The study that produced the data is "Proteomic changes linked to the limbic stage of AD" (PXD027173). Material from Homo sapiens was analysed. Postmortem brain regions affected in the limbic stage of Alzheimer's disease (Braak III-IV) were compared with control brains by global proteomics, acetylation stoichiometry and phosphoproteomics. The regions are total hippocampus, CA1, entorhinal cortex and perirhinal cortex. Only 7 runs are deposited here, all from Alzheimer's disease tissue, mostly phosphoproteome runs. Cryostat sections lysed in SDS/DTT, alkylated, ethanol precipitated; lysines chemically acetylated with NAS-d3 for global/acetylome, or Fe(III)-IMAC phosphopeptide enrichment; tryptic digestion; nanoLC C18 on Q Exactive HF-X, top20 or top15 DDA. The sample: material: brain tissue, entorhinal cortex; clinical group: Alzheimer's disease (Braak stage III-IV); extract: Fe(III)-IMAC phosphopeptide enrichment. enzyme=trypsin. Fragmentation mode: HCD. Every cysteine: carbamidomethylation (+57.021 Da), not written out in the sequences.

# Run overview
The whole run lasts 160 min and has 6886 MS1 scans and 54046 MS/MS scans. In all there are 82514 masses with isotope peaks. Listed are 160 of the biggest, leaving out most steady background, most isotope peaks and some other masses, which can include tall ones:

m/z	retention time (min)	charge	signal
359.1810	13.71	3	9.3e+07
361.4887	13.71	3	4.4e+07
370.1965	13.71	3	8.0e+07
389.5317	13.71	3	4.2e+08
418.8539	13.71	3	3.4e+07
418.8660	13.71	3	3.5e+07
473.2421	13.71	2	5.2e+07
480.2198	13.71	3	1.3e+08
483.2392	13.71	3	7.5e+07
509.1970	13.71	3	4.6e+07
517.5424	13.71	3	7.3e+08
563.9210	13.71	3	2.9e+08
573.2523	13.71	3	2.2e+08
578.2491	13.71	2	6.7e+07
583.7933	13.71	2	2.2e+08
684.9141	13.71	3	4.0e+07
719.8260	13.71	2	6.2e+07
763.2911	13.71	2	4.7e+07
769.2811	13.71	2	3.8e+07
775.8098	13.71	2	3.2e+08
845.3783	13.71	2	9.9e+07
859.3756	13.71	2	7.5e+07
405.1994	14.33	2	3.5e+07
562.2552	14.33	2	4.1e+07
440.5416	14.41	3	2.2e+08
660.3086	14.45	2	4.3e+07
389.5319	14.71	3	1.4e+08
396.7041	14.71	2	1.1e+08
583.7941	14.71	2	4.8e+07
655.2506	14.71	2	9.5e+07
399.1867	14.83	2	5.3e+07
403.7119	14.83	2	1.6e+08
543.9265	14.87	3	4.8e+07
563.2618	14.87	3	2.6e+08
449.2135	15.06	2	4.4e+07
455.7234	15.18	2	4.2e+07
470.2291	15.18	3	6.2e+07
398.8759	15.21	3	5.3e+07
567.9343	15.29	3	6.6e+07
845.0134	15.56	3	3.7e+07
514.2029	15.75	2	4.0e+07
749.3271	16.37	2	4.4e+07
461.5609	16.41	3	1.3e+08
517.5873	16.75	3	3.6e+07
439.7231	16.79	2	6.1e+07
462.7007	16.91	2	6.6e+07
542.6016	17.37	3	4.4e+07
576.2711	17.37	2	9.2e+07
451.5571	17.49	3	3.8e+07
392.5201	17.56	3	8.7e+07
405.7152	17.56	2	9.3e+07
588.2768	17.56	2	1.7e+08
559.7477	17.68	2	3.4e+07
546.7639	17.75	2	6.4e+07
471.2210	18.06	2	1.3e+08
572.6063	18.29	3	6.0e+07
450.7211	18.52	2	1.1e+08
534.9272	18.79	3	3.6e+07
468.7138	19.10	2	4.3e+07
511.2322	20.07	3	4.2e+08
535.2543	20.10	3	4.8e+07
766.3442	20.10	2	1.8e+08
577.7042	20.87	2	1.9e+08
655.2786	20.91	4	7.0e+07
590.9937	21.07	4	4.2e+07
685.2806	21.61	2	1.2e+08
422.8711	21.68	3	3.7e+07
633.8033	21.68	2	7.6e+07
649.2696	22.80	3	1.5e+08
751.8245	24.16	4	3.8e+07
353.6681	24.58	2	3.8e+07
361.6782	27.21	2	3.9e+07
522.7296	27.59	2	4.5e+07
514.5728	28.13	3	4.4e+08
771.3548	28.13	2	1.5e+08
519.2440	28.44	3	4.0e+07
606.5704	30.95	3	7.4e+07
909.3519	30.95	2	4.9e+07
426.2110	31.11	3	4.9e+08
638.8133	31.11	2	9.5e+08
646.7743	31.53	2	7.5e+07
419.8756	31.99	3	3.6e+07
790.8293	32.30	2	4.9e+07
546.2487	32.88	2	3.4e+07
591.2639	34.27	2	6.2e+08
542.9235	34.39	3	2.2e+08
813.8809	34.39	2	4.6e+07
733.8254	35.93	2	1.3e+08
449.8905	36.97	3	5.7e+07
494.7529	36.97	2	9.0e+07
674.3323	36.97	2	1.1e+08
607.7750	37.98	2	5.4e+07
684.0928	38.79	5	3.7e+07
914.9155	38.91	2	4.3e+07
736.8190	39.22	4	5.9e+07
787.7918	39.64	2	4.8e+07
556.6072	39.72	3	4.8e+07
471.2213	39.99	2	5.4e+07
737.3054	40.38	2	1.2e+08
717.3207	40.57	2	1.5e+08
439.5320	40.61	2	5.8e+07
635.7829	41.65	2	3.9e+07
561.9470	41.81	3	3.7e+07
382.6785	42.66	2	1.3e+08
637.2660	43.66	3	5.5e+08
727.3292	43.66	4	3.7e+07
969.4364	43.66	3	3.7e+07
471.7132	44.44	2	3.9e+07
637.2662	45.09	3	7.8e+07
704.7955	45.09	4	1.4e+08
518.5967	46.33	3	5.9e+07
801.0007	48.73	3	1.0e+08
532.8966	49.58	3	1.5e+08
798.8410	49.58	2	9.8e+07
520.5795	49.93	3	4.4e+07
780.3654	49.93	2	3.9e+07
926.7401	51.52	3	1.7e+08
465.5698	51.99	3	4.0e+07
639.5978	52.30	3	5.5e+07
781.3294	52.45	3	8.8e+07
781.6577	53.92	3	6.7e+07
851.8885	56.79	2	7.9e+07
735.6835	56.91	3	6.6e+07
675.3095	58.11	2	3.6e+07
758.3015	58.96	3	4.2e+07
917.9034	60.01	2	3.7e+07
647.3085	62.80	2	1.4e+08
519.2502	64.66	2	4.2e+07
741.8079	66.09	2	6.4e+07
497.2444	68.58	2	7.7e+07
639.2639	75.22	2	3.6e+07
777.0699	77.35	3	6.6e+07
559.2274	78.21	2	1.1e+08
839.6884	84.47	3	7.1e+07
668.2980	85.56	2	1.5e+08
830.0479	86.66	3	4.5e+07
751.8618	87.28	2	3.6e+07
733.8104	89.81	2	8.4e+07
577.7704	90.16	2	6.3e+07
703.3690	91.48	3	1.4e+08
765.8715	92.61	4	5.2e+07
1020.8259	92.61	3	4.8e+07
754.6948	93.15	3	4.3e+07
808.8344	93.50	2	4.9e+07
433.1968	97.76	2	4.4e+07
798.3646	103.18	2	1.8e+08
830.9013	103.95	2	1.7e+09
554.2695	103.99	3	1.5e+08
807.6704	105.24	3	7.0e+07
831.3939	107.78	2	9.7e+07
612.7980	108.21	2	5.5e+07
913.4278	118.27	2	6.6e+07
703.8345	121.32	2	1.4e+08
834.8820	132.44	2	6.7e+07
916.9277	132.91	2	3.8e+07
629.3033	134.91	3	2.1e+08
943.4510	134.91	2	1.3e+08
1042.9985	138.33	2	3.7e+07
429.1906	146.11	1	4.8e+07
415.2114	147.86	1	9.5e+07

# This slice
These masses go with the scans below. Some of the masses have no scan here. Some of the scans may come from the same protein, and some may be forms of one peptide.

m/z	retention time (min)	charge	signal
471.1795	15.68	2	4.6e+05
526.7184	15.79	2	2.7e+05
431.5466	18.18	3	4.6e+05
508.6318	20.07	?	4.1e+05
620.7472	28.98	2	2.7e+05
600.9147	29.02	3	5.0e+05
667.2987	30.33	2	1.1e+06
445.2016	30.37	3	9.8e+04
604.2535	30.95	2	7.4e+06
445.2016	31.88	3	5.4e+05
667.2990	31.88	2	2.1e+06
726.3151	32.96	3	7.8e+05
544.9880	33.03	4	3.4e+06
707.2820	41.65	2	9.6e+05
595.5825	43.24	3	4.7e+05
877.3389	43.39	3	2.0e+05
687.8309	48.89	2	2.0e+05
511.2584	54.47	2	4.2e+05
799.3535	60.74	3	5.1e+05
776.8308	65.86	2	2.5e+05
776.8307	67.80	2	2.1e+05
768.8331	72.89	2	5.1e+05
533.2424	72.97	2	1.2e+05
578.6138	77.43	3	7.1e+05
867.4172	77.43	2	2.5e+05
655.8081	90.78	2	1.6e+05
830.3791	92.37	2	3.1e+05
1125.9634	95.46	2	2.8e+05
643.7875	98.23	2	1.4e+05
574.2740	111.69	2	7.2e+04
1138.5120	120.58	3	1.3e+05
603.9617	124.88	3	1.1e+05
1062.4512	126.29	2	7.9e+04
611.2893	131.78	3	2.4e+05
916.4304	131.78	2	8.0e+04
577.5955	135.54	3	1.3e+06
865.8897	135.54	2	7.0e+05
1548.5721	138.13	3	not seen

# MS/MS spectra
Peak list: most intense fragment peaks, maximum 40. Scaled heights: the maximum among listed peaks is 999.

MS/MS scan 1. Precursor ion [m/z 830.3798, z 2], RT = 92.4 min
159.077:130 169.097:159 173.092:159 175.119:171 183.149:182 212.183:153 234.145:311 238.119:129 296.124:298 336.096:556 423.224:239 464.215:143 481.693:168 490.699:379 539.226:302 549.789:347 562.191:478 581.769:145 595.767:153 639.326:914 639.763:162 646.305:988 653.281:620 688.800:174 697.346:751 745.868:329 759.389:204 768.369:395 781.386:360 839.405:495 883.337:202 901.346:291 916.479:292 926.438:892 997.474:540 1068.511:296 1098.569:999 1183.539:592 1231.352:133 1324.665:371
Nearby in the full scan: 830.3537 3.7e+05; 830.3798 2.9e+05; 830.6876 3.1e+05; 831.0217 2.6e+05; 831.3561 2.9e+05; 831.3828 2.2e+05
Peak annotations:
- y(2), 234.145
- y(6), 646.305
- y(7), 759.389
- y(10), 1098.569
- y(10)++, 549.789
- y(12), 1324.665
- b(2), 169.097
- b(3), 336.096
- b(5), 562.191
- y(13)-H3PO4++, 697.346
- b(3)-H3PO4, 238.119
- b(5)-H3PO4, 464.215
- b(9)-H3PO4, 916.479
- parent-H3PO4++, 781.386
Top candidate: PAS(ph)PEPELLPEADSK
Certainty: strong
Protein: Kinesin-like protein KIF1A (KIF1A, Q12756)

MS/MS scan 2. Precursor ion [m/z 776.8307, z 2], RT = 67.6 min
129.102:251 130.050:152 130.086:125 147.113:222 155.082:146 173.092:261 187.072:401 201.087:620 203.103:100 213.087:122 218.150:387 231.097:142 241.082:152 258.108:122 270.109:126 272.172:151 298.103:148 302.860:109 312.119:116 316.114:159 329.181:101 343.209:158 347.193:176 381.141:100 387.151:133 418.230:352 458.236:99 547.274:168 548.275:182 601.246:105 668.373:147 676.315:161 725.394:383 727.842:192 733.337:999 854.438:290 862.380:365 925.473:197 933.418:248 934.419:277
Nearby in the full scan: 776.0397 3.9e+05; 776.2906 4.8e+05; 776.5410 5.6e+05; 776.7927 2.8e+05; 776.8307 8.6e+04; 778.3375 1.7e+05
Peak annotations:
- y(2), 272.172
- y(3), 343.209
- y(4), 458.236
- y(6), 668.373
- y(7), 725.394
- y(8), 854.438
- y(9), 925.473
- b(2), 203.103
- b(6)-H3PO4, 601.246
- parent-H3PO4++, 727.842
- internal-AEG, 258.108
- internal-EAEG, 387.151
Top candidate: TTES(ph)EAEGPLDAPR
Certainty: strong
Protein: F-box only protein 41 (FBXO41, Q8TF61)

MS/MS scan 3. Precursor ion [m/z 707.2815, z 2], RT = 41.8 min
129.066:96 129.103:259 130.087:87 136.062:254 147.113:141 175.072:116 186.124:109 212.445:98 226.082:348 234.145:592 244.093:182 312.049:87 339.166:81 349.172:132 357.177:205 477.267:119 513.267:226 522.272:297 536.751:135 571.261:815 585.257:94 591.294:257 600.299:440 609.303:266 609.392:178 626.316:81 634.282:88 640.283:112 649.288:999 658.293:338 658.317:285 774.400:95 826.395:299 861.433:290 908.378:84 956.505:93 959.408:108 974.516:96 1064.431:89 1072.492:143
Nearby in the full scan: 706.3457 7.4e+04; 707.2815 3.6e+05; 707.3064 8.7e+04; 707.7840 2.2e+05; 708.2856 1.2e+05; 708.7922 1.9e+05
Peak annotations:
- y(1), 147.113
- y(2), 234.145
- y(3), 349.172
- y(4), 477.267
- y(8), 959.408
- y(9), 1072.492
- y(9)++, 536.751
- b(2), 175.072
- y(1)-H2O, 129.103
- y(1)-NH3, 130.087
- y(7)-H3PO4, 774.400
- y(8)-H3PO4, 861.433
- y(9)-H3PO4, 974.516
- y(10)-H3PO4++, 571.261
- b(3)-H3PO4, 244.093
- b(4)-H3PO4, 357.177
- parent-H3PO4++, 658.293
Top candidate: SSS(ph)ISS(ph)IDKDSK
Certainty: strong
Close rivals: SSS(ph)IS(ph)SIDKDSK - very weak
Protein: Syntaxin-binding protein 5-like (STXBP5L, Q9Y2K9)

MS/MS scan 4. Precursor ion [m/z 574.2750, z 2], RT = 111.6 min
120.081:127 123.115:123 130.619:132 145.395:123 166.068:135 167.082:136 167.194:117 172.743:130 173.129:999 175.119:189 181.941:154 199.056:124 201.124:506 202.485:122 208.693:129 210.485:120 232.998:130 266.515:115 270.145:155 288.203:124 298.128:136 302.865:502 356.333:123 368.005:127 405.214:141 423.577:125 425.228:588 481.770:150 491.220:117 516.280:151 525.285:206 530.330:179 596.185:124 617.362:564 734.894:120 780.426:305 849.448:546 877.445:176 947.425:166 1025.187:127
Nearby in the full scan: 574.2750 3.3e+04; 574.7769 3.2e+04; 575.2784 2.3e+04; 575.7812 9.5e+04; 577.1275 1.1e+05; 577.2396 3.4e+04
Peak annotations:
- y(1), 175.119
- y(2), 288.203
- y(4), 530.330
- y(5), 617.362
- y(6), 780.426
- y(7), 947.425
- b(2), 201.124
- y(7)-H3PO4, 849.448
- y(7)-H3PO4++, 425.228
- y(8)-H3PO4++, 481.770
- b(3)-H3PO4, 270.145
- a(2), 173.129
- parent-H3PO4++, 525.285
Top candidate: SLS(ph)YSEILR
Certainty: very strong
Protein: Engulfment and cell motility protein 2 (ELMO2, Q96JJ3)

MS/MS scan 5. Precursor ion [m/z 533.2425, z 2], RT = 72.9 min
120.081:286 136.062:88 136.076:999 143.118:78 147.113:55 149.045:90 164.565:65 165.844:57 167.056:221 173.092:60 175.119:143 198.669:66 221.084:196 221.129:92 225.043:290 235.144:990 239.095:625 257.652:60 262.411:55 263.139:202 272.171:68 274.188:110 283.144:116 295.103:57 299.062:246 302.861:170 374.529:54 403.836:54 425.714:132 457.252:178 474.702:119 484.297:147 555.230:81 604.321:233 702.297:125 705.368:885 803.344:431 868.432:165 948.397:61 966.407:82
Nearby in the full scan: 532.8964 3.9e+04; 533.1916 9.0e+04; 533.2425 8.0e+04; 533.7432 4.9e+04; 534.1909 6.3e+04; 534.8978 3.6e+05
Peak annotations:
- y(1), 175.119
- y(2), 274.188
- y(4), 555.230
- y(5), 702.297
- y(6), 803.344
- y(7), 966.407
- b(2), 263.139
- y(4)-H3PO4, 457.252
- y(5)-H3PO4, 604.321
- y(6)-H3PO4, 705.368
- y(7)-H3PO4, 868.432
- y(7)-H2O, 948.397
- y(7)-H2O++, 474.702
- a(2), 235.144
- imm F, 120.081
- imm Y, 136.076
Top candidate: VYTFNS(ph)VR
Certainty: very strong
Protein: Plasma membrane calcium-transporting ATPase 1 (ATP2B1, P20020) (or a close relative)

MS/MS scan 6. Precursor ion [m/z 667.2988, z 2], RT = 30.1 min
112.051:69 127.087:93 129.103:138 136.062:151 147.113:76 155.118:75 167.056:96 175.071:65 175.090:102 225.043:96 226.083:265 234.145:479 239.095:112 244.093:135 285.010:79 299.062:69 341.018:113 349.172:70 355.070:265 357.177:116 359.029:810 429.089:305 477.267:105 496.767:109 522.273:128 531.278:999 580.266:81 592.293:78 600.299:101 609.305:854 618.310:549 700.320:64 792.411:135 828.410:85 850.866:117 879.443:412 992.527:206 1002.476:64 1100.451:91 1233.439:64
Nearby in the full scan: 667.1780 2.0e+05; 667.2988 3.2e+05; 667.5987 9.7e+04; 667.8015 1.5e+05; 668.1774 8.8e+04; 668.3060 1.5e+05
Compared with scan 3, the neutral mass is about 79.97 Da lighter. The peaks in common include that scan's b(2), y(1), y(2), y(3) and y(4). Moved by the same mass, divided by the ion's charge: scan 3's y(8) to 879.443, y(9) to 992.527, y(9)++ to 496.767.
Peak annotations:
- y(1), 147.113
- y(2), 234.145
- y(3), 349.172
- y(4), 477.267
- y(5), 592.293
- y(7), 792.411
- y(8), 879.443
- y(9), 992.527
- y(9)++, 496.767
- y(10)++, 580.266
- b(2), 175.071
- b(10), 1100.451
- y(1)-H2O, 129.103
- y(10)-H3PO4++, 531.278
- b(3)-H3PO4, 244.093
- b(4)-H3PO4, 357.177
- b(10)-H3PO4, 1002.476
- parent-H3PO4++, 618.310
Top candidate: SSS(ph)ISSIDKDSK
Certainty: very strong
Protein: Syntaxin-binding protein 5-like (STXBP5L, Q9Y2K9)

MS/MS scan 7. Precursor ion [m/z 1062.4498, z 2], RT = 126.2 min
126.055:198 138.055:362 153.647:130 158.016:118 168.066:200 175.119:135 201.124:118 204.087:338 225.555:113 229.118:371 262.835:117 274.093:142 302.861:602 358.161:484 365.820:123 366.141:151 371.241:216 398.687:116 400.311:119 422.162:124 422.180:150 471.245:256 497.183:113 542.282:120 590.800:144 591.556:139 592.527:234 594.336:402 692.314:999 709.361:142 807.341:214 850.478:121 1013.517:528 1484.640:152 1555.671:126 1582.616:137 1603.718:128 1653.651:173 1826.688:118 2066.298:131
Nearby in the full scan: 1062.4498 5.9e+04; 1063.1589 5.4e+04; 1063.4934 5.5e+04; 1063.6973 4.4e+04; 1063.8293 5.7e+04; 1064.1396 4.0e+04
Peak annotations:
- y(1), 175.119
- y(3), 371.241
- y(6), 692.314
- y(7), 807.341
- y(14), 1582.616
- y(15), 1653.651
- b(2), 229.118
- b(3), 358.161
- b(4), 471.245
- b(5), 542.282
- y(6)-H3PO4, 594.336
- y(7)-H3PO4, 709.361
- y(14)-H3PO4, 1484.640
- y(15)-H3PO4, 1555.671
- a(2), 201.124
Top candidate: DLELAGSNDDTWDPGS(ph)PVR
Certainty: strong
Protein: Ankyrin repeat domain-containing protein 34B (ANKRD34B, A5PLL1)

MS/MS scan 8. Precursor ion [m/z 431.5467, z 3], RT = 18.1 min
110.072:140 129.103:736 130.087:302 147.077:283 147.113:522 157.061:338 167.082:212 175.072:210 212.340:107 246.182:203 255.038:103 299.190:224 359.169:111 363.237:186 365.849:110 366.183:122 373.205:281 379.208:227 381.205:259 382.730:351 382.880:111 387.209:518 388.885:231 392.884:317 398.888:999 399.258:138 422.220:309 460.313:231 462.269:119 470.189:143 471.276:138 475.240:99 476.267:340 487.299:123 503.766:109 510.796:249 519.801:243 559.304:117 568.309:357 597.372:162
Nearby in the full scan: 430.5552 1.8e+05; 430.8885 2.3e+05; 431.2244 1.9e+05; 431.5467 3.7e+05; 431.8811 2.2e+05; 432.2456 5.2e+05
Peak annotations:
- y(1), 147.113
- y(2), 246.182
- y(4), 460.313
- y(5), 597.372
- y(5)++, 299.190
- y(6)++, 363.237
- y(8)++, 471.276
- y(9)++, 519.801
- b(2), 255.038
- y(1)-H2O, 129.103
- y(1)-NH3, 130.087
- y(8)-H2O++, 462.269
- y(9)-H2O++, 510.796
- b(2)-H3PO4, 157.061
- b(5)-H3PO4, 470.189
- b(9)-H3PO4++, 475.240
- parent-H3PO4+++, 398.888
- imm H, 110.072
Top candidate: SS(ph)PTDKHTLVK
Certainty: weak
Close rivals: S(ph)SPTDKHTLVK - very weak
Protein: Plasma membrane calcium-transporting ATPase 1 (ATP2B1, P20020) (or a close relative)

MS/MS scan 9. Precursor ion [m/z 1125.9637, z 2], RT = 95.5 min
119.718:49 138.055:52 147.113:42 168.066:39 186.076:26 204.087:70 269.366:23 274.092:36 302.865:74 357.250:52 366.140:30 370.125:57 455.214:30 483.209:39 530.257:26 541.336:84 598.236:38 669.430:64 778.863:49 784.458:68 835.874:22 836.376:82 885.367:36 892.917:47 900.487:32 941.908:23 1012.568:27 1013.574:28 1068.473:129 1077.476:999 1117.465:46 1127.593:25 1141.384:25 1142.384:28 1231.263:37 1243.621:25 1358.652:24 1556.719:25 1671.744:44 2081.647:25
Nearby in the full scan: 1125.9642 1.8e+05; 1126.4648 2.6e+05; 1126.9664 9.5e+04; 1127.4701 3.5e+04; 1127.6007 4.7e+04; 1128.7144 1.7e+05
Peak annotations:
- y(1), 147.113
- y(3), 357.250
- y(5), 541.336
- y(6), 669.430
- y(7), 784.458
- y(9), 1012.568
- y(10), 1127.593
- b(3), 370.125
- b(4), 483.209
- b(5), 598.236
- y(15)-H3PO4++, 835.874
- b(10)-H3PO4, 1141.384
- a(4), 455.214
- y(9) iso1, 1013.574
- b(10)-H3PO4 iso1, 1142.384
Top candidate: (pyro)-QEEIDES(ph)DDDLDDKPSPIK
Certainty: very strong
Protein: Arf-GAP with SH3 domain, ANK repeat and PH domain-containing protein 1 (ASAP1, Q9ULH1)

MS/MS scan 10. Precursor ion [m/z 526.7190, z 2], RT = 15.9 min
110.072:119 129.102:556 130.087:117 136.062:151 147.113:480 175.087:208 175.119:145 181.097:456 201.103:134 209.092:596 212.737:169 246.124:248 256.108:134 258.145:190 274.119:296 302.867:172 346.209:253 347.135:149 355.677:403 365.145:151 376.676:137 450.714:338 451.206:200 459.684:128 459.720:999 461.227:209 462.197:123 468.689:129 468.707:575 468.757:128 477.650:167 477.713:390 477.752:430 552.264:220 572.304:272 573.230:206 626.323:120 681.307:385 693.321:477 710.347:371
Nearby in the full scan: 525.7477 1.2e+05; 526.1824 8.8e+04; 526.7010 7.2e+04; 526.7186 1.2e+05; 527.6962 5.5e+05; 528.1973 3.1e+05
Peak annotations:
- y(1), 147.113
- y(3), 346.209
- y(5), 572.304
- y(8)++, 462.197
- y(1)-H2O, 129.102
- y(1)-NH3, 130.087
- y(2)-NH3, 258.145
- b(2)-H2O, 209.092
Top candidate: EPSS(ph)PEAQK
Certainty: moderate
Close rivals: EPS(ph)SPEAQK - very weak
Protein: F-box only protein 41 (FBXO41, Q8TF61)

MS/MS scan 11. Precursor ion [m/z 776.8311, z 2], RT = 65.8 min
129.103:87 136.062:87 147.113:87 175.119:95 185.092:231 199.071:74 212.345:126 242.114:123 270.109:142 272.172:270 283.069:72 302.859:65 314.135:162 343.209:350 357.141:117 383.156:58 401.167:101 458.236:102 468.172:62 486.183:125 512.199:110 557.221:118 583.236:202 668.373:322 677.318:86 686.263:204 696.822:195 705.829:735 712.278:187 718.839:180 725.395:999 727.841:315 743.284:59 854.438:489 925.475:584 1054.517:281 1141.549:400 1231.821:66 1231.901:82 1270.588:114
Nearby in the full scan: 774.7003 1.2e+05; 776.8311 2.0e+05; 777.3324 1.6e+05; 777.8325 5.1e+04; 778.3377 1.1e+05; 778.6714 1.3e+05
The same precursor as scan 2, but 2 min earlier. A modification may sit on another residue here, which would move the fragments between the two sites. The peaks in common include scan 2's y(2), y(3), y(4), y(6), y(7), y(8) and y(9).
Peak annotations:
- y(1), 175.119
- y(2), 272.172
- y(3), 343.209
- y(4), 458.236
- y(6), 668.373
- y(7), 725.395
- y(8), 854.438
- y(9), 925.475
- y(10), 1054.517
- y(11), 1141.549
- y(12), 1270.588
- b(2), 283.069
- y(13)-H3PO4++, 677.318
- b(2)-H3PO4, 185.092
- b(3)-H3PO4, 314.135
- b(4)-H3PO4, 401.167
- parent-H3PO4++, 727.841
Top candidate: TT(ph)ESEAEGPLDAPR
Certainty: moderate
Close rivals: T(ph)TESEAEGPLDAPR - very weak
Protein: F-box only protein 41 (FBXO41, Q8TF61)

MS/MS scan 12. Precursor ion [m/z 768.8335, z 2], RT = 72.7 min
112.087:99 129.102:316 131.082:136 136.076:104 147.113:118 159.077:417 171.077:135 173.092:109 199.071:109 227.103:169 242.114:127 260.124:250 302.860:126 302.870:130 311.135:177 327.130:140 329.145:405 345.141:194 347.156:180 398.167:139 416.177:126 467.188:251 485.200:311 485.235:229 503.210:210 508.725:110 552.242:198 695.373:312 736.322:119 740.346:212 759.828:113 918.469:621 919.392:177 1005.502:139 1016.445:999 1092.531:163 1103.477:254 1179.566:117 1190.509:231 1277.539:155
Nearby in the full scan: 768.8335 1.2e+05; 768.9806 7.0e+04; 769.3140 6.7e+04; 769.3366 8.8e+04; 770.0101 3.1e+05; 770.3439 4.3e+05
Peak annotations:
- y(4), 485.235
- y(6), 695.373
- y(8), 919.392
- y(9), 1016.445
- y(9)++, 508.725
- y(10), 1103.477
- y(10)++, 552.242
- y(11), 1190.509
- y(12), 1277.539
- b(2), 159.077
- b(3), 260.124
- b(4), 347.156
- y(9)-H3PO4, 918.469
- y(10)-H3PO4, 1005.502
- y(11)-H3PO4, 1092.531
- y(12)-H3PO4, 1179.566
- b(3)-H2O, 242.114
- b(4)-H2O, 329.145
- b(5)-H2O, 416.177
- b(6)-H2O, 503.210
- a(2), 131.082
- parent-H2O++, 759.828
- internal-AT, 173.092
Top candidate: SATSSSPGS(ph)PLHSLE
Certainty: weak
Close rivals: SATSSSPGS(ph)PIHSLE - weak
Protein: Plasma membrane calcium-transporting ATPase 1 (ATP2B1, P20020) (or a close relative)

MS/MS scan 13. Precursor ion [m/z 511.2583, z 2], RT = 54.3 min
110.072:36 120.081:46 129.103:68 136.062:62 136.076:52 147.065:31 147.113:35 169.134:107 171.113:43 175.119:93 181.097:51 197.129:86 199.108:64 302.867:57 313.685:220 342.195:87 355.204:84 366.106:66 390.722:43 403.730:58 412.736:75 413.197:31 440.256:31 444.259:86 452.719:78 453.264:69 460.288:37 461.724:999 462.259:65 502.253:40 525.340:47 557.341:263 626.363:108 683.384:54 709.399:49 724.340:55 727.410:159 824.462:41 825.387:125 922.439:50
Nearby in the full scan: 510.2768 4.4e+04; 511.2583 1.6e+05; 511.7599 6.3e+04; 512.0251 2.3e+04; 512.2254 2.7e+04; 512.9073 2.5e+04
Peak annotations:
- y(1), 175.119
- y(4), 460.288
- y(5), 557.341
- y(6), 724.340
- y(7), 825.387
- y(7)++, 413.197
- y(8), 922.439
- y(8)++, 461.724
- b(2), 197.129
- y(6)-H3PO4, 626.363
- y(6)-H3PO4++, 313.685
- y(7)-H3PO4, 727.410
- y(8)-H3PO4, 824.462
- y(8)-H3PO4++, 412.736
- y(8)-H2O++, 452.719
- a(2), 169.134
- parent-H2O++, 502.253
- internal-PT-CO, 171.113
- internal-PT-H2O, 181.097
- internal-PT, 199.108
- internal-PTS(ph), 366.106
Top candidate: VPTS(ph)PTAIR
Certainty: very strong
Protein: Cullin-associated NEDD8-dissociated protein 2 (CAND2, O75155)

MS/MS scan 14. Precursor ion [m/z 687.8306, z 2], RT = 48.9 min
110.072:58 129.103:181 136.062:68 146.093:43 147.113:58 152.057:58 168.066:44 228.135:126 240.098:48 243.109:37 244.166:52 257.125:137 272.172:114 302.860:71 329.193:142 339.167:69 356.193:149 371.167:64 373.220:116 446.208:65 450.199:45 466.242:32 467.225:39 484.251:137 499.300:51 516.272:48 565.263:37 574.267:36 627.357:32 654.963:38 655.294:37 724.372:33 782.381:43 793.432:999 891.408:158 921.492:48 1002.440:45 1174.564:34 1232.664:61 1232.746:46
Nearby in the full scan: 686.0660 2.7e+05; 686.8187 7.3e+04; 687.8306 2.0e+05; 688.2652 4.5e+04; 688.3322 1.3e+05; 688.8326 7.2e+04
Peak annotations:
- y(2), 272.172
- y(3), 329.193
- y(5), 499.300
- y(6), 627.357
- y(8), 891.408
- y(8)++, 446.208
- y(10)++, 574.267
- b(2), 228.135
- b(3), 356.193
- b(4), 484.251
- y(8)-H3PO4, 793.432
- y(9)-H3PO4, 921.492
- y(9)-NH3, 1002.440
- y(10)-H2O++, 565.263
- b(3)-NH3, 339.167
- b(4)-H2O, 466.242
- b(4)-NH3, 467.225
- internal-NQ, 243.109
- internal-QQ, 257.125
- internal-NQQ, 371.167
Top candidate: LNQQPS(ph)QGLGPR
Certainty: very strong
Protein: Guanine nucleotide-binding protein-like 1 (GNL1, P36915)

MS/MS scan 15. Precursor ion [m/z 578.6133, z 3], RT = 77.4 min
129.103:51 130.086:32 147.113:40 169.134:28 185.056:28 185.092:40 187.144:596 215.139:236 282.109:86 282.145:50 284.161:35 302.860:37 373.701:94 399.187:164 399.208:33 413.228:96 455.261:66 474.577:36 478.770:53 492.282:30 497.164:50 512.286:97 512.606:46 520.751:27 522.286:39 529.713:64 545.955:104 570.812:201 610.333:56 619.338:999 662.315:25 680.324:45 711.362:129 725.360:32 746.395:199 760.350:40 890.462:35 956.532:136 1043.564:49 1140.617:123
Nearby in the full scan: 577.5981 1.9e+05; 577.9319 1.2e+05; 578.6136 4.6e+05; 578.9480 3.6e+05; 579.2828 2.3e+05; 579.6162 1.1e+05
Peak annotations:
- y(1), 147.113
- y(4), 455.261
- y(5), 512.286
- y(7), 746.395
- y(7)++, 373.701
- y(9), 956.532
- y(9)++, 478.770
- y(10), 1043.564
- y(10)++, 522.286
- y(11), 1140.617
- y(11)++, 570.812
- y(12)++, 619.338
- y(14)++, 760.350
- b(2), 215.139
- b(4), 497.164
- y(1)-H2O, 129.103
- y(1)-NH3, 130.086
- y(12)-H2O++, 610.333
- y(14)-H3PO4++, 711.362
- b(3)-H3PO4, 284.161
- b(4)-H3PO4, 399.187
- b(7)-H3PO4, 680.324
- b(9)-H3PO4, 890.462
- a(2), 187.144
- parent-H3PO4+++, 545.955
- internal-PS, 185.092
- internal-PPS, 282.145
- internal-PPSPL, 492.282
Top candidate: TLS(ph)DPPSPLPHGPPNK
Certainty: very strong
Protein: Arf-GAP with SH3 domain, ANK repeat and PH domain-containing protein 1 (ASAP1, Q9ULH1)

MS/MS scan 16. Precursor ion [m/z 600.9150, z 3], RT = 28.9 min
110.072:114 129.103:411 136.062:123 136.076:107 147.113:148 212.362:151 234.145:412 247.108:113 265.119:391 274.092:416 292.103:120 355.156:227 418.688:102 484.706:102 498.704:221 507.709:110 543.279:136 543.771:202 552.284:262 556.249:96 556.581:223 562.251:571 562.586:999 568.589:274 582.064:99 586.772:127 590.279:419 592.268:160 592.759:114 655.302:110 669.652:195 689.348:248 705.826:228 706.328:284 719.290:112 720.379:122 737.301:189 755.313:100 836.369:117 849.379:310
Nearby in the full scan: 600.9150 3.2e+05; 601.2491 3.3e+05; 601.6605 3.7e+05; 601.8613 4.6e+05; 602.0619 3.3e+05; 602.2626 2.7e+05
Peak annotations:
- y(1), 147.113
- y(2), 234.145
- b(6), 755.313
- b(8)++, 507.709
- y(1)-H2O, 129.103
- y(6)-H3PO4, 590.279
- y(7)-H3PO4, 689.348
- y(8)-H3PO4, 849.379
- y(11)-H3PO4++, 586.772
- y(12)-H3PO4++, 655.302
- y(13)-H3PO4++, 705.826
- b(6)-H2O, 737.301
- b(7)-H2O, 836.369
- b(7)-H2O++, 418.688
- b(8)-H2O++, 498.704
- a(2), 265.119
- imm H, 110.072
- imm Y, 136.076
- y(13)-H3PO4++ iso1, 706.328
Top candidate: EYTHSHVCVS(ph)ASESK
Certainty: weak
Close rivals: EYTHSHVCVSAS(ph)ESK - weak
Protein: Kinesin-like protein KIF1A (KIF1A, Q12756)

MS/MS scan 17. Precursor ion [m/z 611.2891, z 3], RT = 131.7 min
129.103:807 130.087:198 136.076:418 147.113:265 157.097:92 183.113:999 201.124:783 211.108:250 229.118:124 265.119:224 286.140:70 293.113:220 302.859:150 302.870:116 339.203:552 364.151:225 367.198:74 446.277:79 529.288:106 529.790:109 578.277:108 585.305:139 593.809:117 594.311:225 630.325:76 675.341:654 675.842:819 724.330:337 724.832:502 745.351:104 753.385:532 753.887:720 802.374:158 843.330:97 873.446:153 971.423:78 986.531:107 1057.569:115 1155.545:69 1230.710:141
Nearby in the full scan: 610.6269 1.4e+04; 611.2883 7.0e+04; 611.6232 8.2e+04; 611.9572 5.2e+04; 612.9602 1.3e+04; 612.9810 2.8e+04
Peak annotations:
- y(1), 147.113
- y(3), 446.277
- y(6), 843.330
- y(7), 971.423
- y(9), 1155.545
- y(9)++, 578.277
- y(11)++, 724.330
- y(13)++, 802.374
- b(2), 229.118
- b(3), 286.140
- y(1)-H2O, 129.103
- y(1)-NH3, 130.087
- y(5)-H3PO4, 630.325
- y(6)-H3PO4, 745.351
- y(7)-H3PO4, 873.446
- y(8)-H3PO4, 986.531
- y(9)-H3PO4, 1057.569
- y(9)-H3PO4++, 529.288
- y(10)-H3PO4++, 593.809
- y(11)-H3PO4++, 675.341
- y(13)-H3PO4++, 753.385
- b(2)-H2O, 211.108
- b(4)-H2O, 367.198
- a(2), 201.124
- internal-VG, 157.097
- internal-YE-CO, 265.119
- internal-YE, 293.113
- internal-YEA, 364.151
- imm Y, 136.076
- y(9)-H3PO4++ iso1, 529.790
- y(11)-H3PO4++ iso1, 675.842
- y(11)++ iso1, 724.832
- y(13)-H3PO4++ iso1, 753.887
Top candidate: EVGVYEALKDDS(ph)WLK
Certainty: very strong
Protein: Malate dehydrogenase, cytoplasmic (MDH1, P40925)

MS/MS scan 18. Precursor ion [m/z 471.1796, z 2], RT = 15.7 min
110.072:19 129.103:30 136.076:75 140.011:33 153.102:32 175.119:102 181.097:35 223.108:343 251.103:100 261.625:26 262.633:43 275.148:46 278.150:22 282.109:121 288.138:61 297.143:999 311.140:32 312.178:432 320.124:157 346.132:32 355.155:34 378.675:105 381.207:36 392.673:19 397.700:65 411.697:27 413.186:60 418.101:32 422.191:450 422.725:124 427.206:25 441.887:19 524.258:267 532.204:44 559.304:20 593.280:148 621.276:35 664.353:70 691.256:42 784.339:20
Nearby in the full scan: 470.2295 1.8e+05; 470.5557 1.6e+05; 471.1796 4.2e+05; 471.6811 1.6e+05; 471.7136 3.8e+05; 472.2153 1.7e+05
Peak annotations:
- y(1), 175.119
- y(2), 312.178
- y(3), 427.206
- y(4), 524.258
- y(4)++, 262.633
- y(5), 691.256
- y(5)++, 346.132
- b(2), 251.103
- b(3), 418.101
- y(5)-H3PO4, 593.280
- y(5)-H3PO4++, 297.143
- y(6)-H3PO4++, 378.675
- b(3)-H3PO4, 320.124
- b(5)-H3PO4, 532.204
- a(2), 223.108
- parent-H3PO4++, 422.191
- imm H, 110.072
- imm Y, 136.076
Top candidate: SYS(ph)PDHR
Certainty: very strong
Protein: Elongin-A (ELOA, Q14241)

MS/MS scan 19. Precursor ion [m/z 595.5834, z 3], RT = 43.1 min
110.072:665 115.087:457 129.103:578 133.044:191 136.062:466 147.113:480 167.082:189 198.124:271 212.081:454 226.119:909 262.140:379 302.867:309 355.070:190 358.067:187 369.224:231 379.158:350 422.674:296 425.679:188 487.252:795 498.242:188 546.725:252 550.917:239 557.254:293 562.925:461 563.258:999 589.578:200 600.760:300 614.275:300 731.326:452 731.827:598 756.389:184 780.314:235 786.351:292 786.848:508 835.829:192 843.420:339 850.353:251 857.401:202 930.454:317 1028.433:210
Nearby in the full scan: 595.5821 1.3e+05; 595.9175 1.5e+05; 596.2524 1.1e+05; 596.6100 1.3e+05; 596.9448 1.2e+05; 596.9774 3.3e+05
Peak annotations:
- y(1), 147.113
- y(2), 262.140
- y(4), 487.252
- y(9), 1028.433
- y(13)++, 780.314
- b(2), 226.119
- b(6)++, 379.158
- b(7)++, 422.674
- y(1)-H2O, 129.103
- y(7)-H3PO4, 756.389
- y(8)-H3PO4, 843.420
- y(9)-H3PO4, 930.454
- y(11)-H3PO4++, 614.275
- y(13)-H3PO4++, 731.326
- y(14)-NH3++, 835.829
- b(11)-H3PO4++, 600.760
- a(2), 198.124
- parent-H3PO4+++, 562.925
- parent-H2O+++, 589.578
- imm H, 110.072
- imm C(cam), 133.044
- y(13)-H3PO4++ iso1, 731.827
Top candidate: PQSFCHSSSIS(ph)PQDK
Certainty: moderate
Close rivals: PQSFCHSSS(ph)ISPQDK - very weak
Protein: Arf-GAP with SH3 domain, ANK repeat and PH domain-containing protein 1 (ASAP1, Q9ULH1)

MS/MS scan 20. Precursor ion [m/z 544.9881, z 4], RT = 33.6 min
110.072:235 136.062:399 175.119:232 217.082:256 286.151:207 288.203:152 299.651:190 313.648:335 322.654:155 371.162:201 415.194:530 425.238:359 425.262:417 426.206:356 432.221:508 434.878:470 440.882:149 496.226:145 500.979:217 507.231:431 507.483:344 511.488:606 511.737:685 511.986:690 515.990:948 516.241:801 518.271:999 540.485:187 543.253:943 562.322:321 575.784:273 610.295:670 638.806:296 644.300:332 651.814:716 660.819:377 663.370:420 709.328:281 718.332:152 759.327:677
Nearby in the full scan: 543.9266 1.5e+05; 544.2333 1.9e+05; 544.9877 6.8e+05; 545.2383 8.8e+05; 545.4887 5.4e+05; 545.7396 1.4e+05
Peak annotations:
- y(1), 175.119
- y(2), 288.203
- y(3), 425.262
- y(4), 562.322
- y(5), 663.370
- y(7)++, 425.238
- y(9)++, 518.271
- y(10)++, 575.784
- b(2), 286.151
- b(3), 415.194
- b(4), 543.253
- b(5), 644.300
- b(5)++, 322.654
- b(6), 759.327
- y(11)-H3PO4++, 610.295
- y(12)-H3PO4++, 660.819
- y(13)-H3PO4++, 718.332
- b(5)-H2O++, 313.648
- b(6)-H2O++, 371.162
- parent-H2O++++, 540.485
- internal-TD, 217.082
- imm H, 110.072
Top candidate: REEQTDTS(ph)DGESVTHHIR
Certainty: very strong
Protein: Guanine nucleotide-binding protein-like 1 (GNL1, P36915)

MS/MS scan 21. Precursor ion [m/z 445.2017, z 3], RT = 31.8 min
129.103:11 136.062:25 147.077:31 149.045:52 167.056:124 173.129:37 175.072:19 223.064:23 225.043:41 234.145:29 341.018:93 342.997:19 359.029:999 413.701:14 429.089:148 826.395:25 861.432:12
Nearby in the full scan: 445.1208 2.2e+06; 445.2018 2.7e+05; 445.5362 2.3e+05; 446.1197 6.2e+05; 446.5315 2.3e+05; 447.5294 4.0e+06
Peak annotations:
- y(2), 234.145
- b(2), 175.072
- y(1)-H2O, 129.103
- y(8)-H3PO4, 861.432
- a(2), 147.077
Top candidate: SSSIS(ph)SIDKDSK
Certainty: very weak
Close rivals: SSSISS(ph)IDKDSK - very weak; SSS(ph)ISSIDKDSK - very weak
Protein: Syntaxin-binding protein 5-like (STXBP5L, Q9Y2K9), if the peptide is right

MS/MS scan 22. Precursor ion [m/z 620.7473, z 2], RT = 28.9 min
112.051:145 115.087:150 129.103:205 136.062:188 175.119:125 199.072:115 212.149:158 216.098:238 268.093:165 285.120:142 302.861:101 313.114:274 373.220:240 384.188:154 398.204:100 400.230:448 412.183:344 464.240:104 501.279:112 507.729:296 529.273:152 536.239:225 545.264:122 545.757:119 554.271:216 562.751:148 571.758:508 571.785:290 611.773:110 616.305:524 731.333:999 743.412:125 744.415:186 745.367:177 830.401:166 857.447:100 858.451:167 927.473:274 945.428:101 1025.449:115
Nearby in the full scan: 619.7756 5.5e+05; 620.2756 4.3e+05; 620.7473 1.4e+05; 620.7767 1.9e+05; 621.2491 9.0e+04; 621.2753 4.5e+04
Peak annotations:
- y(1), 175.119
- y(4), 400.230
- y(5), 529.273
- y(6), 616.305
- y(7), 731.333
- y(8), 830.401
- y(9), 945.428
- y(10)-H3PO4++, 507.729
- y(11)-H3PO4++, 536.239
- b(4)-H3PO4, 313.114
- b(5)-H3PO4, 412.183
- parent-H3PO4++, 571.758
Top candidate: AGS(ph)DVDSEGPAR
Certainty: very strong
Protein: Transmembrane protein 229A (TMEM229A, B2RXF0)

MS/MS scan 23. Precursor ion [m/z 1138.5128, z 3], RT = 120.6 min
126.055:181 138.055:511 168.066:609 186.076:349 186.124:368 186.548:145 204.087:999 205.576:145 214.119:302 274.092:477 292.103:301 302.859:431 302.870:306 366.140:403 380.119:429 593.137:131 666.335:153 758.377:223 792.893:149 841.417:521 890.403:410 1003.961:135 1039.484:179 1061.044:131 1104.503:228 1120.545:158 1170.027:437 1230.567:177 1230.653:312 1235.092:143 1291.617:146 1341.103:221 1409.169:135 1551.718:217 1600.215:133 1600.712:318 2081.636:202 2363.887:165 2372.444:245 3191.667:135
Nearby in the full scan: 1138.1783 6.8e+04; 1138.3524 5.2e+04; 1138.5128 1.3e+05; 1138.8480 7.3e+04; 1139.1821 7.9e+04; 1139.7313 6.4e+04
Peak annotations:
- y(12)++, 666.335
- y(14)++, 758.377
- y(16)++, 890.403
- y(18)++, 1003.961
- y(19)++, 1039.484
- y(29)++, 1600.215
- b(2), 214.119
- y(15)-H3PO4++, 792.893
- y(16)-H3PO4++, 841.417
- y(21)-H3PO4++, 1120.545
- y(24)-H3PO4++, 1291.617
- a(2), 186.124
- y(29)++ iso1, 1600.712
Top candidate: NVGNNSFNDIMEANLPS(ph)PSPKPTPSSDM(ox)TVR with an M+1 precursor
Certainty: moderate
Close rivals: NVGNNSFN(deam)DIMEANLPS(ph)PSPKPTPSSDM(ox)TVR - very weak
Protein: Arf-GAP with SH3 domain, ANK repeat and PH domain-containing protein 1 (ASAP1, Q9ULH1), if the peptide is right

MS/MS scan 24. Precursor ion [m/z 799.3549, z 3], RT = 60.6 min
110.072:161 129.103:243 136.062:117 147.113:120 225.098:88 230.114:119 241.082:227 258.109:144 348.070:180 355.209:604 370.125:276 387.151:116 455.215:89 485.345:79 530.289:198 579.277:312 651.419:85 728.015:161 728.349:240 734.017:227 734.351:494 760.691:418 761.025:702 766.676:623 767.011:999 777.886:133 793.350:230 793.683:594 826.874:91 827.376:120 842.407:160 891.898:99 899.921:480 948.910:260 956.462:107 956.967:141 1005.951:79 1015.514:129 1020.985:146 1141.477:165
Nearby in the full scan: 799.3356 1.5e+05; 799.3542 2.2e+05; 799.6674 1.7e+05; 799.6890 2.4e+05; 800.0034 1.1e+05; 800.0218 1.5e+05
Peak annotations:
- y(1), 147.113
- y(4), 485.345
- y(14)++, 826.874
- y(16)++, 948.910
- b(2), 258.109
- b(3), 387.151
- y(1)-H2O, 129.103
- y(6)-H3PO4, 651.419
- y(14)-H3PO4++, 777.886
- y(15)-H3PO4++, 842.407
- y(16)-H3PO4++, 899.921
- y(17)-H3PO4++, 956.462
- y(18)-H3PO4++, 1020.985
- b(2)-NH3, 241.082
- b(3)-NH3, 370.125
- a(2), 230.114
- parent-H2O+++, 793.350
- parent-NH3+++, 793.683
- y(14)++ iso1, 827.376
- y(17)-H3PO4++ iso1, 956.967
Top candidate: QEEIDESDDDLDDKPS(ph)PIKK
Certainty: moderate
Close rivals: QEEIDES(ph)DDDLDDKPSPIKK - very weak
Protein: Arf-GAP with SH3 domain, ANK repeat and PH domain-containing protein 1 (ASAP1, Q9ULH1)

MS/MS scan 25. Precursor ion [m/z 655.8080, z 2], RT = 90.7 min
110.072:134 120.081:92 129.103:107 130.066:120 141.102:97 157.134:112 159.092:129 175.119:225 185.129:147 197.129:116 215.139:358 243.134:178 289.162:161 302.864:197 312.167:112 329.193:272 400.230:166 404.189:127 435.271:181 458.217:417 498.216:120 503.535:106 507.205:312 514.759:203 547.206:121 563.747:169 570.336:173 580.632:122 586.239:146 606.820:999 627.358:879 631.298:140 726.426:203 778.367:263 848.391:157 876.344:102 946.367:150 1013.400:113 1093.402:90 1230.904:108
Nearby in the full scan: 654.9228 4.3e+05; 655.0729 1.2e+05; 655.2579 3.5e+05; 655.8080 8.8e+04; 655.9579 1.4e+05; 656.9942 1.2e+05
Peak annotations:
- y(1), 175.119
- y(6), 876.344
- y(7), 1013.400
- y(7)++, 507.205
- y(8)++, 563.747
- b(2), 185.129
- b(4), 435.271
- y(5)-H3PO4, 631.298
- y(6)-H3PO4, 778.367
- y(7)-H3PO4++, 458.217
- y(8)-H3PO4++, 514.759
- a(2), 157.134
- parent-H3PO4++, 606.820
- imm H, 110.072
- imm F, 120.081
Top candidate: ALLHFNS(ph)ICR
Certainty: very strong
Protein: F-box only protein 41 (FBXO41, Q8TF61)

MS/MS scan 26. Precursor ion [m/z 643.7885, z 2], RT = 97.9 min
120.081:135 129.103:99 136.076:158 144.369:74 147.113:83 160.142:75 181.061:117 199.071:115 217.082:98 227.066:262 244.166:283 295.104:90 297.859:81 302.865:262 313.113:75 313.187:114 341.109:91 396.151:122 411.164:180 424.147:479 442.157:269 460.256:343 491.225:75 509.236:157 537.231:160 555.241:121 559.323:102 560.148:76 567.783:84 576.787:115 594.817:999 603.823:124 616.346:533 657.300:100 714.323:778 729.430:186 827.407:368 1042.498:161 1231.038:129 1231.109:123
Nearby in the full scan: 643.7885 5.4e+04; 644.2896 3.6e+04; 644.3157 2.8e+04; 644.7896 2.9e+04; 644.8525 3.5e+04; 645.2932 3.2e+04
Peak annotations:
- y(1), 147.113
- y(2), 244.166
- y(3), 411.164
- y(5), 657.300
- y(6), 714.323
- y(7), 827.407
- y(10), 1042.498
- y(1)-H2O, 129.103
- y(3)-H3PO4, 313.187
- y(4)-H3PO4, 460.256
- y(5)-H3PO4, 559.323
- y(6)-H3PO4, 616.346
- y(7)-H3PO4, 729.430
- b(2)-H2O, 227.066
- b(4)-H2O, 341.109
- b(5)-H2O, 442.157
- b(6)-H2O, 555.241
- a(2), 217.082
- imm F, 120.081
Top candidate: EDGGTLGVFS(ph)PK
Certainty: very strong
Protein: Kinesin-like protein KIF1A (KIF1A, Q12756) (or a close relative)

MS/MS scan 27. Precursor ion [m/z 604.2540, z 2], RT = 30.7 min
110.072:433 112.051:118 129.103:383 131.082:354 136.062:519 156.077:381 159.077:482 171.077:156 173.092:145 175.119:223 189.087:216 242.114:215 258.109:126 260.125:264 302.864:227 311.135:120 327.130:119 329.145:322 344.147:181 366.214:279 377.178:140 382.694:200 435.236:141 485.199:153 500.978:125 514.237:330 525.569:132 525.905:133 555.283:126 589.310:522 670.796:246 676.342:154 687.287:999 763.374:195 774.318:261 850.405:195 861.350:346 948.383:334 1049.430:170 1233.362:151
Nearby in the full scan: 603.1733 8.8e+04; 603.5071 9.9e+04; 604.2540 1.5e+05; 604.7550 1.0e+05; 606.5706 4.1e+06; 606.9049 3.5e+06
Peak annotations:
- y(1), 156.077
- y(3), 366.214
- y(6), 687.287
- y(6)++, 344.147
- y(7), 774.318
- y(8), 861.350
- y(9), 948.383
- y(10), 1049.430
- b(2), 159.077
- b(3), 260.125
- y(4)-H3PO4, 435.236
- y(6)-H3PO4, 589.310
- y(7)-H3PO4, 676.342
- y(8)-H3PO4, 763.374
- y(9)-H3PO4, 850.405
- b(3)-H2O, 242.114
- b(4)-H2O, 329.145
- a(2), 131.082
- internal-TS-H2O, 171.077
- internal-AT, 173.092
- internal-TS, 189.087
- imm H, 110.072
Top candidate: SATSSSPGS(ph)PLH
Certainty: weak
Close rivals: SATSSSPGS(ph)PIH - weak
Protein: Plasma membrane calcium-transporting ATPase 1 (ATP2B1, P20020) (or a close relative)

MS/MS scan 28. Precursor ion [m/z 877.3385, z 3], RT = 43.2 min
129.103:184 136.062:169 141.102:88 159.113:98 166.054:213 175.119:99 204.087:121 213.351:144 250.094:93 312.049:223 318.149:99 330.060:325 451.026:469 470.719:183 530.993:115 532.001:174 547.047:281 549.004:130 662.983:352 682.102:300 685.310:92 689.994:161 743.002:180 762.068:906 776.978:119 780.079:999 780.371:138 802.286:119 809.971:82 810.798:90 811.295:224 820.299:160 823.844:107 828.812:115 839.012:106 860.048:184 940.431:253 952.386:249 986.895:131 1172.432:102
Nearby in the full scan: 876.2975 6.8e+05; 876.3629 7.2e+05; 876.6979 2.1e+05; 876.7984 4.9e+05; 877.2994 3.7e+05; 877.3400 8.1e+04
Peak annotations:
- y(1), 175.119
- y(5), 685.310
- y(8), 940.431
- y(8)++, 470.719
- a(2), 159.113
Top candidate: VSTGDTSPCGTEEDSS(ph)PASPM(ox)HER
Certainty: very weak
Close rivals: VSTGDTS(ph)PCGTEEDSSPASPM(ox)HER - very weak; VSTGDTSPCGTEEDS(ph)SPASPM(ox)HER - very weak
Protein: Uncharacterized protein KIAA0930 (KIAA0930, Q6ICG6), if the peptide is right

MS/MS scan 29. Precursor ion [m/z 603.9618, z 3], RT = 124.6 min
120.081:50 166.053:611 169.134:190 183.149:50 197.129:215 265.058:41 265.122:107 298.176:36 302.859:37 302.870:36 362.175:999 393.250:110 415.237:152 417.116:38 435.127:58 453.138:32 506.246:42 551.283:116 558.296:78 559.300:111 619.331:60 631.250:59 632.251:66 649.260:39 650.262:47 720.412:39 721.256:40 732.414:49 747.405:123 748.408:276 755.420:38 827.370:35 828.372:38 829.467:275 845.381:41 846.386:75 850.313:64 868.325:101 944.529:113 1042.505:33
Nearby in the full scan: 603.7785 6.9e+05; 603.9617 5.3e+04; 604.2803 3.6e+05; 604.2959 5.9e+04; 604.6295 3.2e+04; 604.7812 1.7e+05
Peak annotations:
- y(4), 506.246
- y(5), 619.331
- y(6), 732.414
- y(7), 829.467
- y(7)++, 415.237
- b(6), 721.256
- b(7), 868.325
- b(7)-H2O, 850.313
- imm F, 120.081
Top candidate: LSHS(ph)DTFIPLLTEEK
Certainty: weak
Close rivals: LS(ph)HSDTFIPLLTEEK - very weak; LSHSDT(ph)FIPLLTEEK - very weak
Protein: Voltage-gated potassium channel regulatory subunit KCNF1 (KCNF1, Q9H3M0)

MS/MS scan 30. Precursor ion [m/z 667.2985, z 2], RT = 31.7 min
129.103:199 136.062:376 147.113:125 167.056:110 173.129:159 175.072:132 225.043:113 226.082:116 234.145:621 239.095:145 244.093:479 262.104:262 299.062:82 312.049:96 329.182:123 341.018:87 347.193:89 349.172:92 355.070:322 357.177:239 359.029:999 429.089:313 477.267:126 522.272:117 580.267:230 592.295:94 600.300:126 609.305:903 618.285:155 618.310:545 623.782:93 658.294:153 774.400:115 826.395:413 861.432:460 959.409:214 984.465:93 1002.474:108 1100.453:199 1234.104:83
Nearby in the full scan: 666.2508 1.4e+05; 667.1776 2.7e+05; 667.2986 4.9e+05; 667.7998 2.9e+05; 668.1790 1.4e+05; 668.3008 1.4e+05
Same precursor as scan 6, but 2 min later. A modification may sit on another residue here, which would move the fragments between the two sites. Recurring here: that scan's b(2), b(10), y(1), y(2), y(3), y(4), y(5) and y(10)++.
Peak annotations:
- y(1), 147.113
- y(2), 234.145
- y(3), 349.172
- y(4), 477.267
- y(5), 592.295
- y(8), 959.409
- y(10)++, 580.267
- y(11)++, 623.782
- b(2), 175.072
- b(3), 262.104
- b(10), 1100.453
- y(1)-H2O, 129.103
- y(7)-H3PO4, 774.400
- y(8)-H3PO4, 861.432
- b(3)-H2O, 244.093
- b(4)-H2O, 357.177
- b(10)-H3PO4, 1002.474
- parent-H3PO4++, 618.310
- parent-H2O++, 658.294
Top candidate: SSSISS(ph)IDKDSK
Certainty: strong
Close rivals: SSSIS(ph)SIDKDSK - very weak
Protein: Syntaxin-binding protein 5-like (STXBP5L, Q9Y2K9)

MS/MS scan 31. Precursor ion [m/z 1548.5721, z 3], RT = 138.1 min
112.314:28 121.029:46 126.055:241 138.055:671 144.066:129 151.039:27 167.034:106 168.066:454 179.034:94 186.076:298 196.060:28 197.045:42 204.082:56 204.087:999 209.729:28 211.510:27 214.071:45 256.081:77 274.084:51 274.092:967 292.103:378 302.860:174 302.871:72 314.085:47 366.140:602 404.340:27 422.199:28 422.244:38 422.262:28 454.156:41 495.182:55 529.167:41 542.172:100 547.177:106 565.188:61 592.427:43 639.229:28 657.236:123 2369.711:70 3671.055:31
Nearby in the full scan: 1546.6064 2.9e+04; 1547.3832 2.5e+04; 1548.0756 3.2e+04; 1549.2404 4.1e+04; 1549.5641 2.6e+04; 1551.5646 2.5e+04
Peak annotations: -
Top candidate: not identified

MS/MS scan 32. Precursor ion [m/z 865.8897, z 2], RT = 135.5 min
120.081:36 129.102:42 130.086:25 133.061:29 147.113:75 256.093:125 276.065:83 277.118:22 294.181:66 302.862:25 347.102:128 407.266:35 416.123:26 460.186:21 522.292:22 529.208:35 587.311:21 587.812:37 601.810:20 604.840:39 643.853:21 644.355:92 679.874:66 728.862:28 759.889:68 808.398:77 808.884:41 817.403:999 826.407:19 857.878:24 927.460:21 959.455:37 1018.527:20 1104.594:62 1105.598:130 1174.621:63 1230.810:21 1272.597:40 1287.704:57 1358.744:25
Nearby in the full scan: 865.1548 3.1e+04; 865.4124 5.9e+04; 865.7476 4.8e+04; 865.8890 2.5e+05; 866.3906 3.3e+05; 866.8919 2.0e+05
Peak annotations:
- y(1), 147.113
- y(2), 294.181
- y(3), 407.266
- y(4), 522.292
- y(9), 1104.594
- b(2), 276.065
- b(3), 347.102
- b(4), 460.186
- y(1)-H2O, 129.102
- y(1)-NH3, 130.086
- y(10)-H3PO4++, 587.311
- y(11)-H3PO4++, 643.853
- b(5)-H3PO4, 529.208
- imm F, 120.081
Top candidate: DCALS(ph)PDELKDLFK
Certainty: very strong
Protein: Mitochondrial Rho GTPase 1 (RHOT1, Q8IXI2)

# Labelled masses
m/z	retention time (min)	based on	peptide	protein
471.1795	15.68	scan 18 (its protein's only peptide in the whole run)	SYS(ph)PDHR	ELOA (rests on one peptide)
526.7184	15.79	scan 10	EPSS(ph)PEAQK (site uncertain)	FBXO41
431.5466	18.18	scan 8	SS(ph)PTDKHTLVK (site uncertain)	ATP2B1 (or a close relative)
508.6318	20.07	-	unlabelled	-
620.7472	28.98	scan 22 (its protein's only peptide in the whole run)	AGS(ph)DVDSEGPAR	TMEM229A (rests on one peptide)
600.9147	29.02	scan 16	EYTHSHVCVS(ph)ASESK (site uncertain)	KIF1A
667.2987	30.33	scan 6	SSS(ph)ISSIDKDSK	STXBP5L
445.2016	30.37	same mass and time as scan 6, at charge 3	SSS(ph)ISSIDKDSK	STXBP5L
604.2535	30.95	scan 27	SATSSSPGS(ph)PLH (I or L uncertain)	ATP2B1 (or a close relative)
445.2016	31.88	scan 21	SSSIS(ph)SIDKDSK (only a guess)	STXBP5L, if the peptide is right
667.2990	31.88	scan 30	SSSISS(ph)IDKDSK (site uncertain)	STXBP5L
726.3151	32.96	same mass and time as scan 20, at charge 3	REEQTDTS(ph)DGESVTHHIR	GNL1
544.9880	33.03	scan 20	REEQTDTS(ph)DGESVTHHIR	GNL1
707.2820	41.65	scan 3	SSS(ph)ISS(ph)IDKDSK (site uncertain)	STXBP5L
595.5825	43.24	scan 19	PQSFCHSSSIS(ph)PQDK (site uncertain)	ASAP1
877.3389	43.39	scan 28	VSTGDTSPCGTEEDSS(ph)PASPM(ox)HER (only a guess)	KIAA0930, if the peptide is right
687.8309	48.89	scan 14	LNQQPS(ph)QGLGPR	GNL1
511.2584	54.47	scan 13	VPTS(ph)PTAIR	CAND2
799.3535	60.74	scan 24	QEEIDESDDDLDDKPS(ph)PIKK (site uncertain)	ASAP1
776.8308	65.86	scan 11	TT(ph)ESEAEGPLDAPR (site uncertain)	FBXO41
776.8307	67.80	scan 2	TTES(ph)EAEGPLDAPR	FBXO41
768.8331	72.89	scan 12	SATSSSPGS(ph)PLHSLE (I or L uncertain)	ATP2B1 (or a close relative)
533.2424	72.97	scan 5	VYTFNS(ph)VR	ATP2B1 (or a close relative)
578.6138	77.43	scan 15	TLS(ph)DPPSPLPHGPPNK	ASAP1
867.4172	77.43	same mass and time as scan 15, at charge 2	TLS(ph)DPPSPLPHGPPNK	ASAP1
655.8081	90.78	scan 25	ALLHFNS(ph)ICR	FBXO41
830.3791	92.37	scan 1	PAS(ph)PEPELLPEADSK	KIF1A
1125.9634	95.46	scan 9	(pyro)-QEEIDES(ph)DDDLDDKPSPIK	ASAP1
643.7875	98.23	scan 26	EDGGTLGVFS(ph)PK	KIF1A (or a close relative)
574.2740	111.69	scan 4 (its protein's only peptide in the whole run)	SLS(ph)YSEILR	ELMO2 (rests on one peptide)
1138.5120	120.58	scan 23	NVGNNSFNDIMEANLPS(ph)PSPKPTPSSDM(ox)TVR with an M+1 precursor (uncertain)	ASAP1, if the peptide is right
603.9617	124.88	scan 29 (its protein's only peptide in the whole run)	LSHS(ph)DTFIPLLTEEK (site uncertain)	KCNF1 (rests on one peptide)
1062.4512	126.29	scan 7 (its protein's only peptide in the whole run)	DLELAGSNDDTWDPGS(ph)PVR	ANKRD34B (rests on one peptide)
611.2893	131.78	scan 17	EVGVYEALKDDS(ph)WLK	MDH1
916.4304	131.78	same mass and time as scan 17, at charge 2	EVGVYEALKDDS(ph)WLK	MDH1
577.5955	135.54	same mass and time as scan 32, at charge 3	DCALS(ph)PDELKDLFK	RHOT1
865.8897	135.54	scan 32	DCALS(ph)PDELKDLFK	RHOT1
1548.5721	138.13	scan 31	unlabelled	-

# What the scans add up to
- Scans 1, 16 and 26: 3 peptides of Kinesin-like protein KIF1A (KIF1A, Q12756). These scans cover residues 478-489, 1466-1480 and 1530-1544 of its 1690 residues. 1 of the peptides could also come from a close relative.
- Scans 2, 10, 11 and 25: 3 peptides of F-box only protein 41 (FBXO41, Q8TF61). These scans cover residues 493-506, 811-820 and 837-845 of its 875 residues.
- Scans 5, 8, 12 and 27: 4 peptides of Plasma membrane calcium-transporting ATPase 1 (ATP2B1, P20020). These scans cover residues 575-582, 768-778 and 1203-1217 of its 1220 residues. Each could also come from a close relative.
- Scans 9, 15, 19 and 24: 4 peptides of Arf-GAP with SH3 domain, ANK repeat and PH domain-containing protein 1 (ASAP1, Q9ULH1). These scans cover residues 711-730, 736-750 and 837-852 of its 1129 residues. Scan 23 may belong here too.
- Scans 14 and 20: 2 peptides of Guanine nucleotide-binding protein-like 1 (GNL1, P36915). These scans cover residues 44-61 and 63-74 of its 607 residues.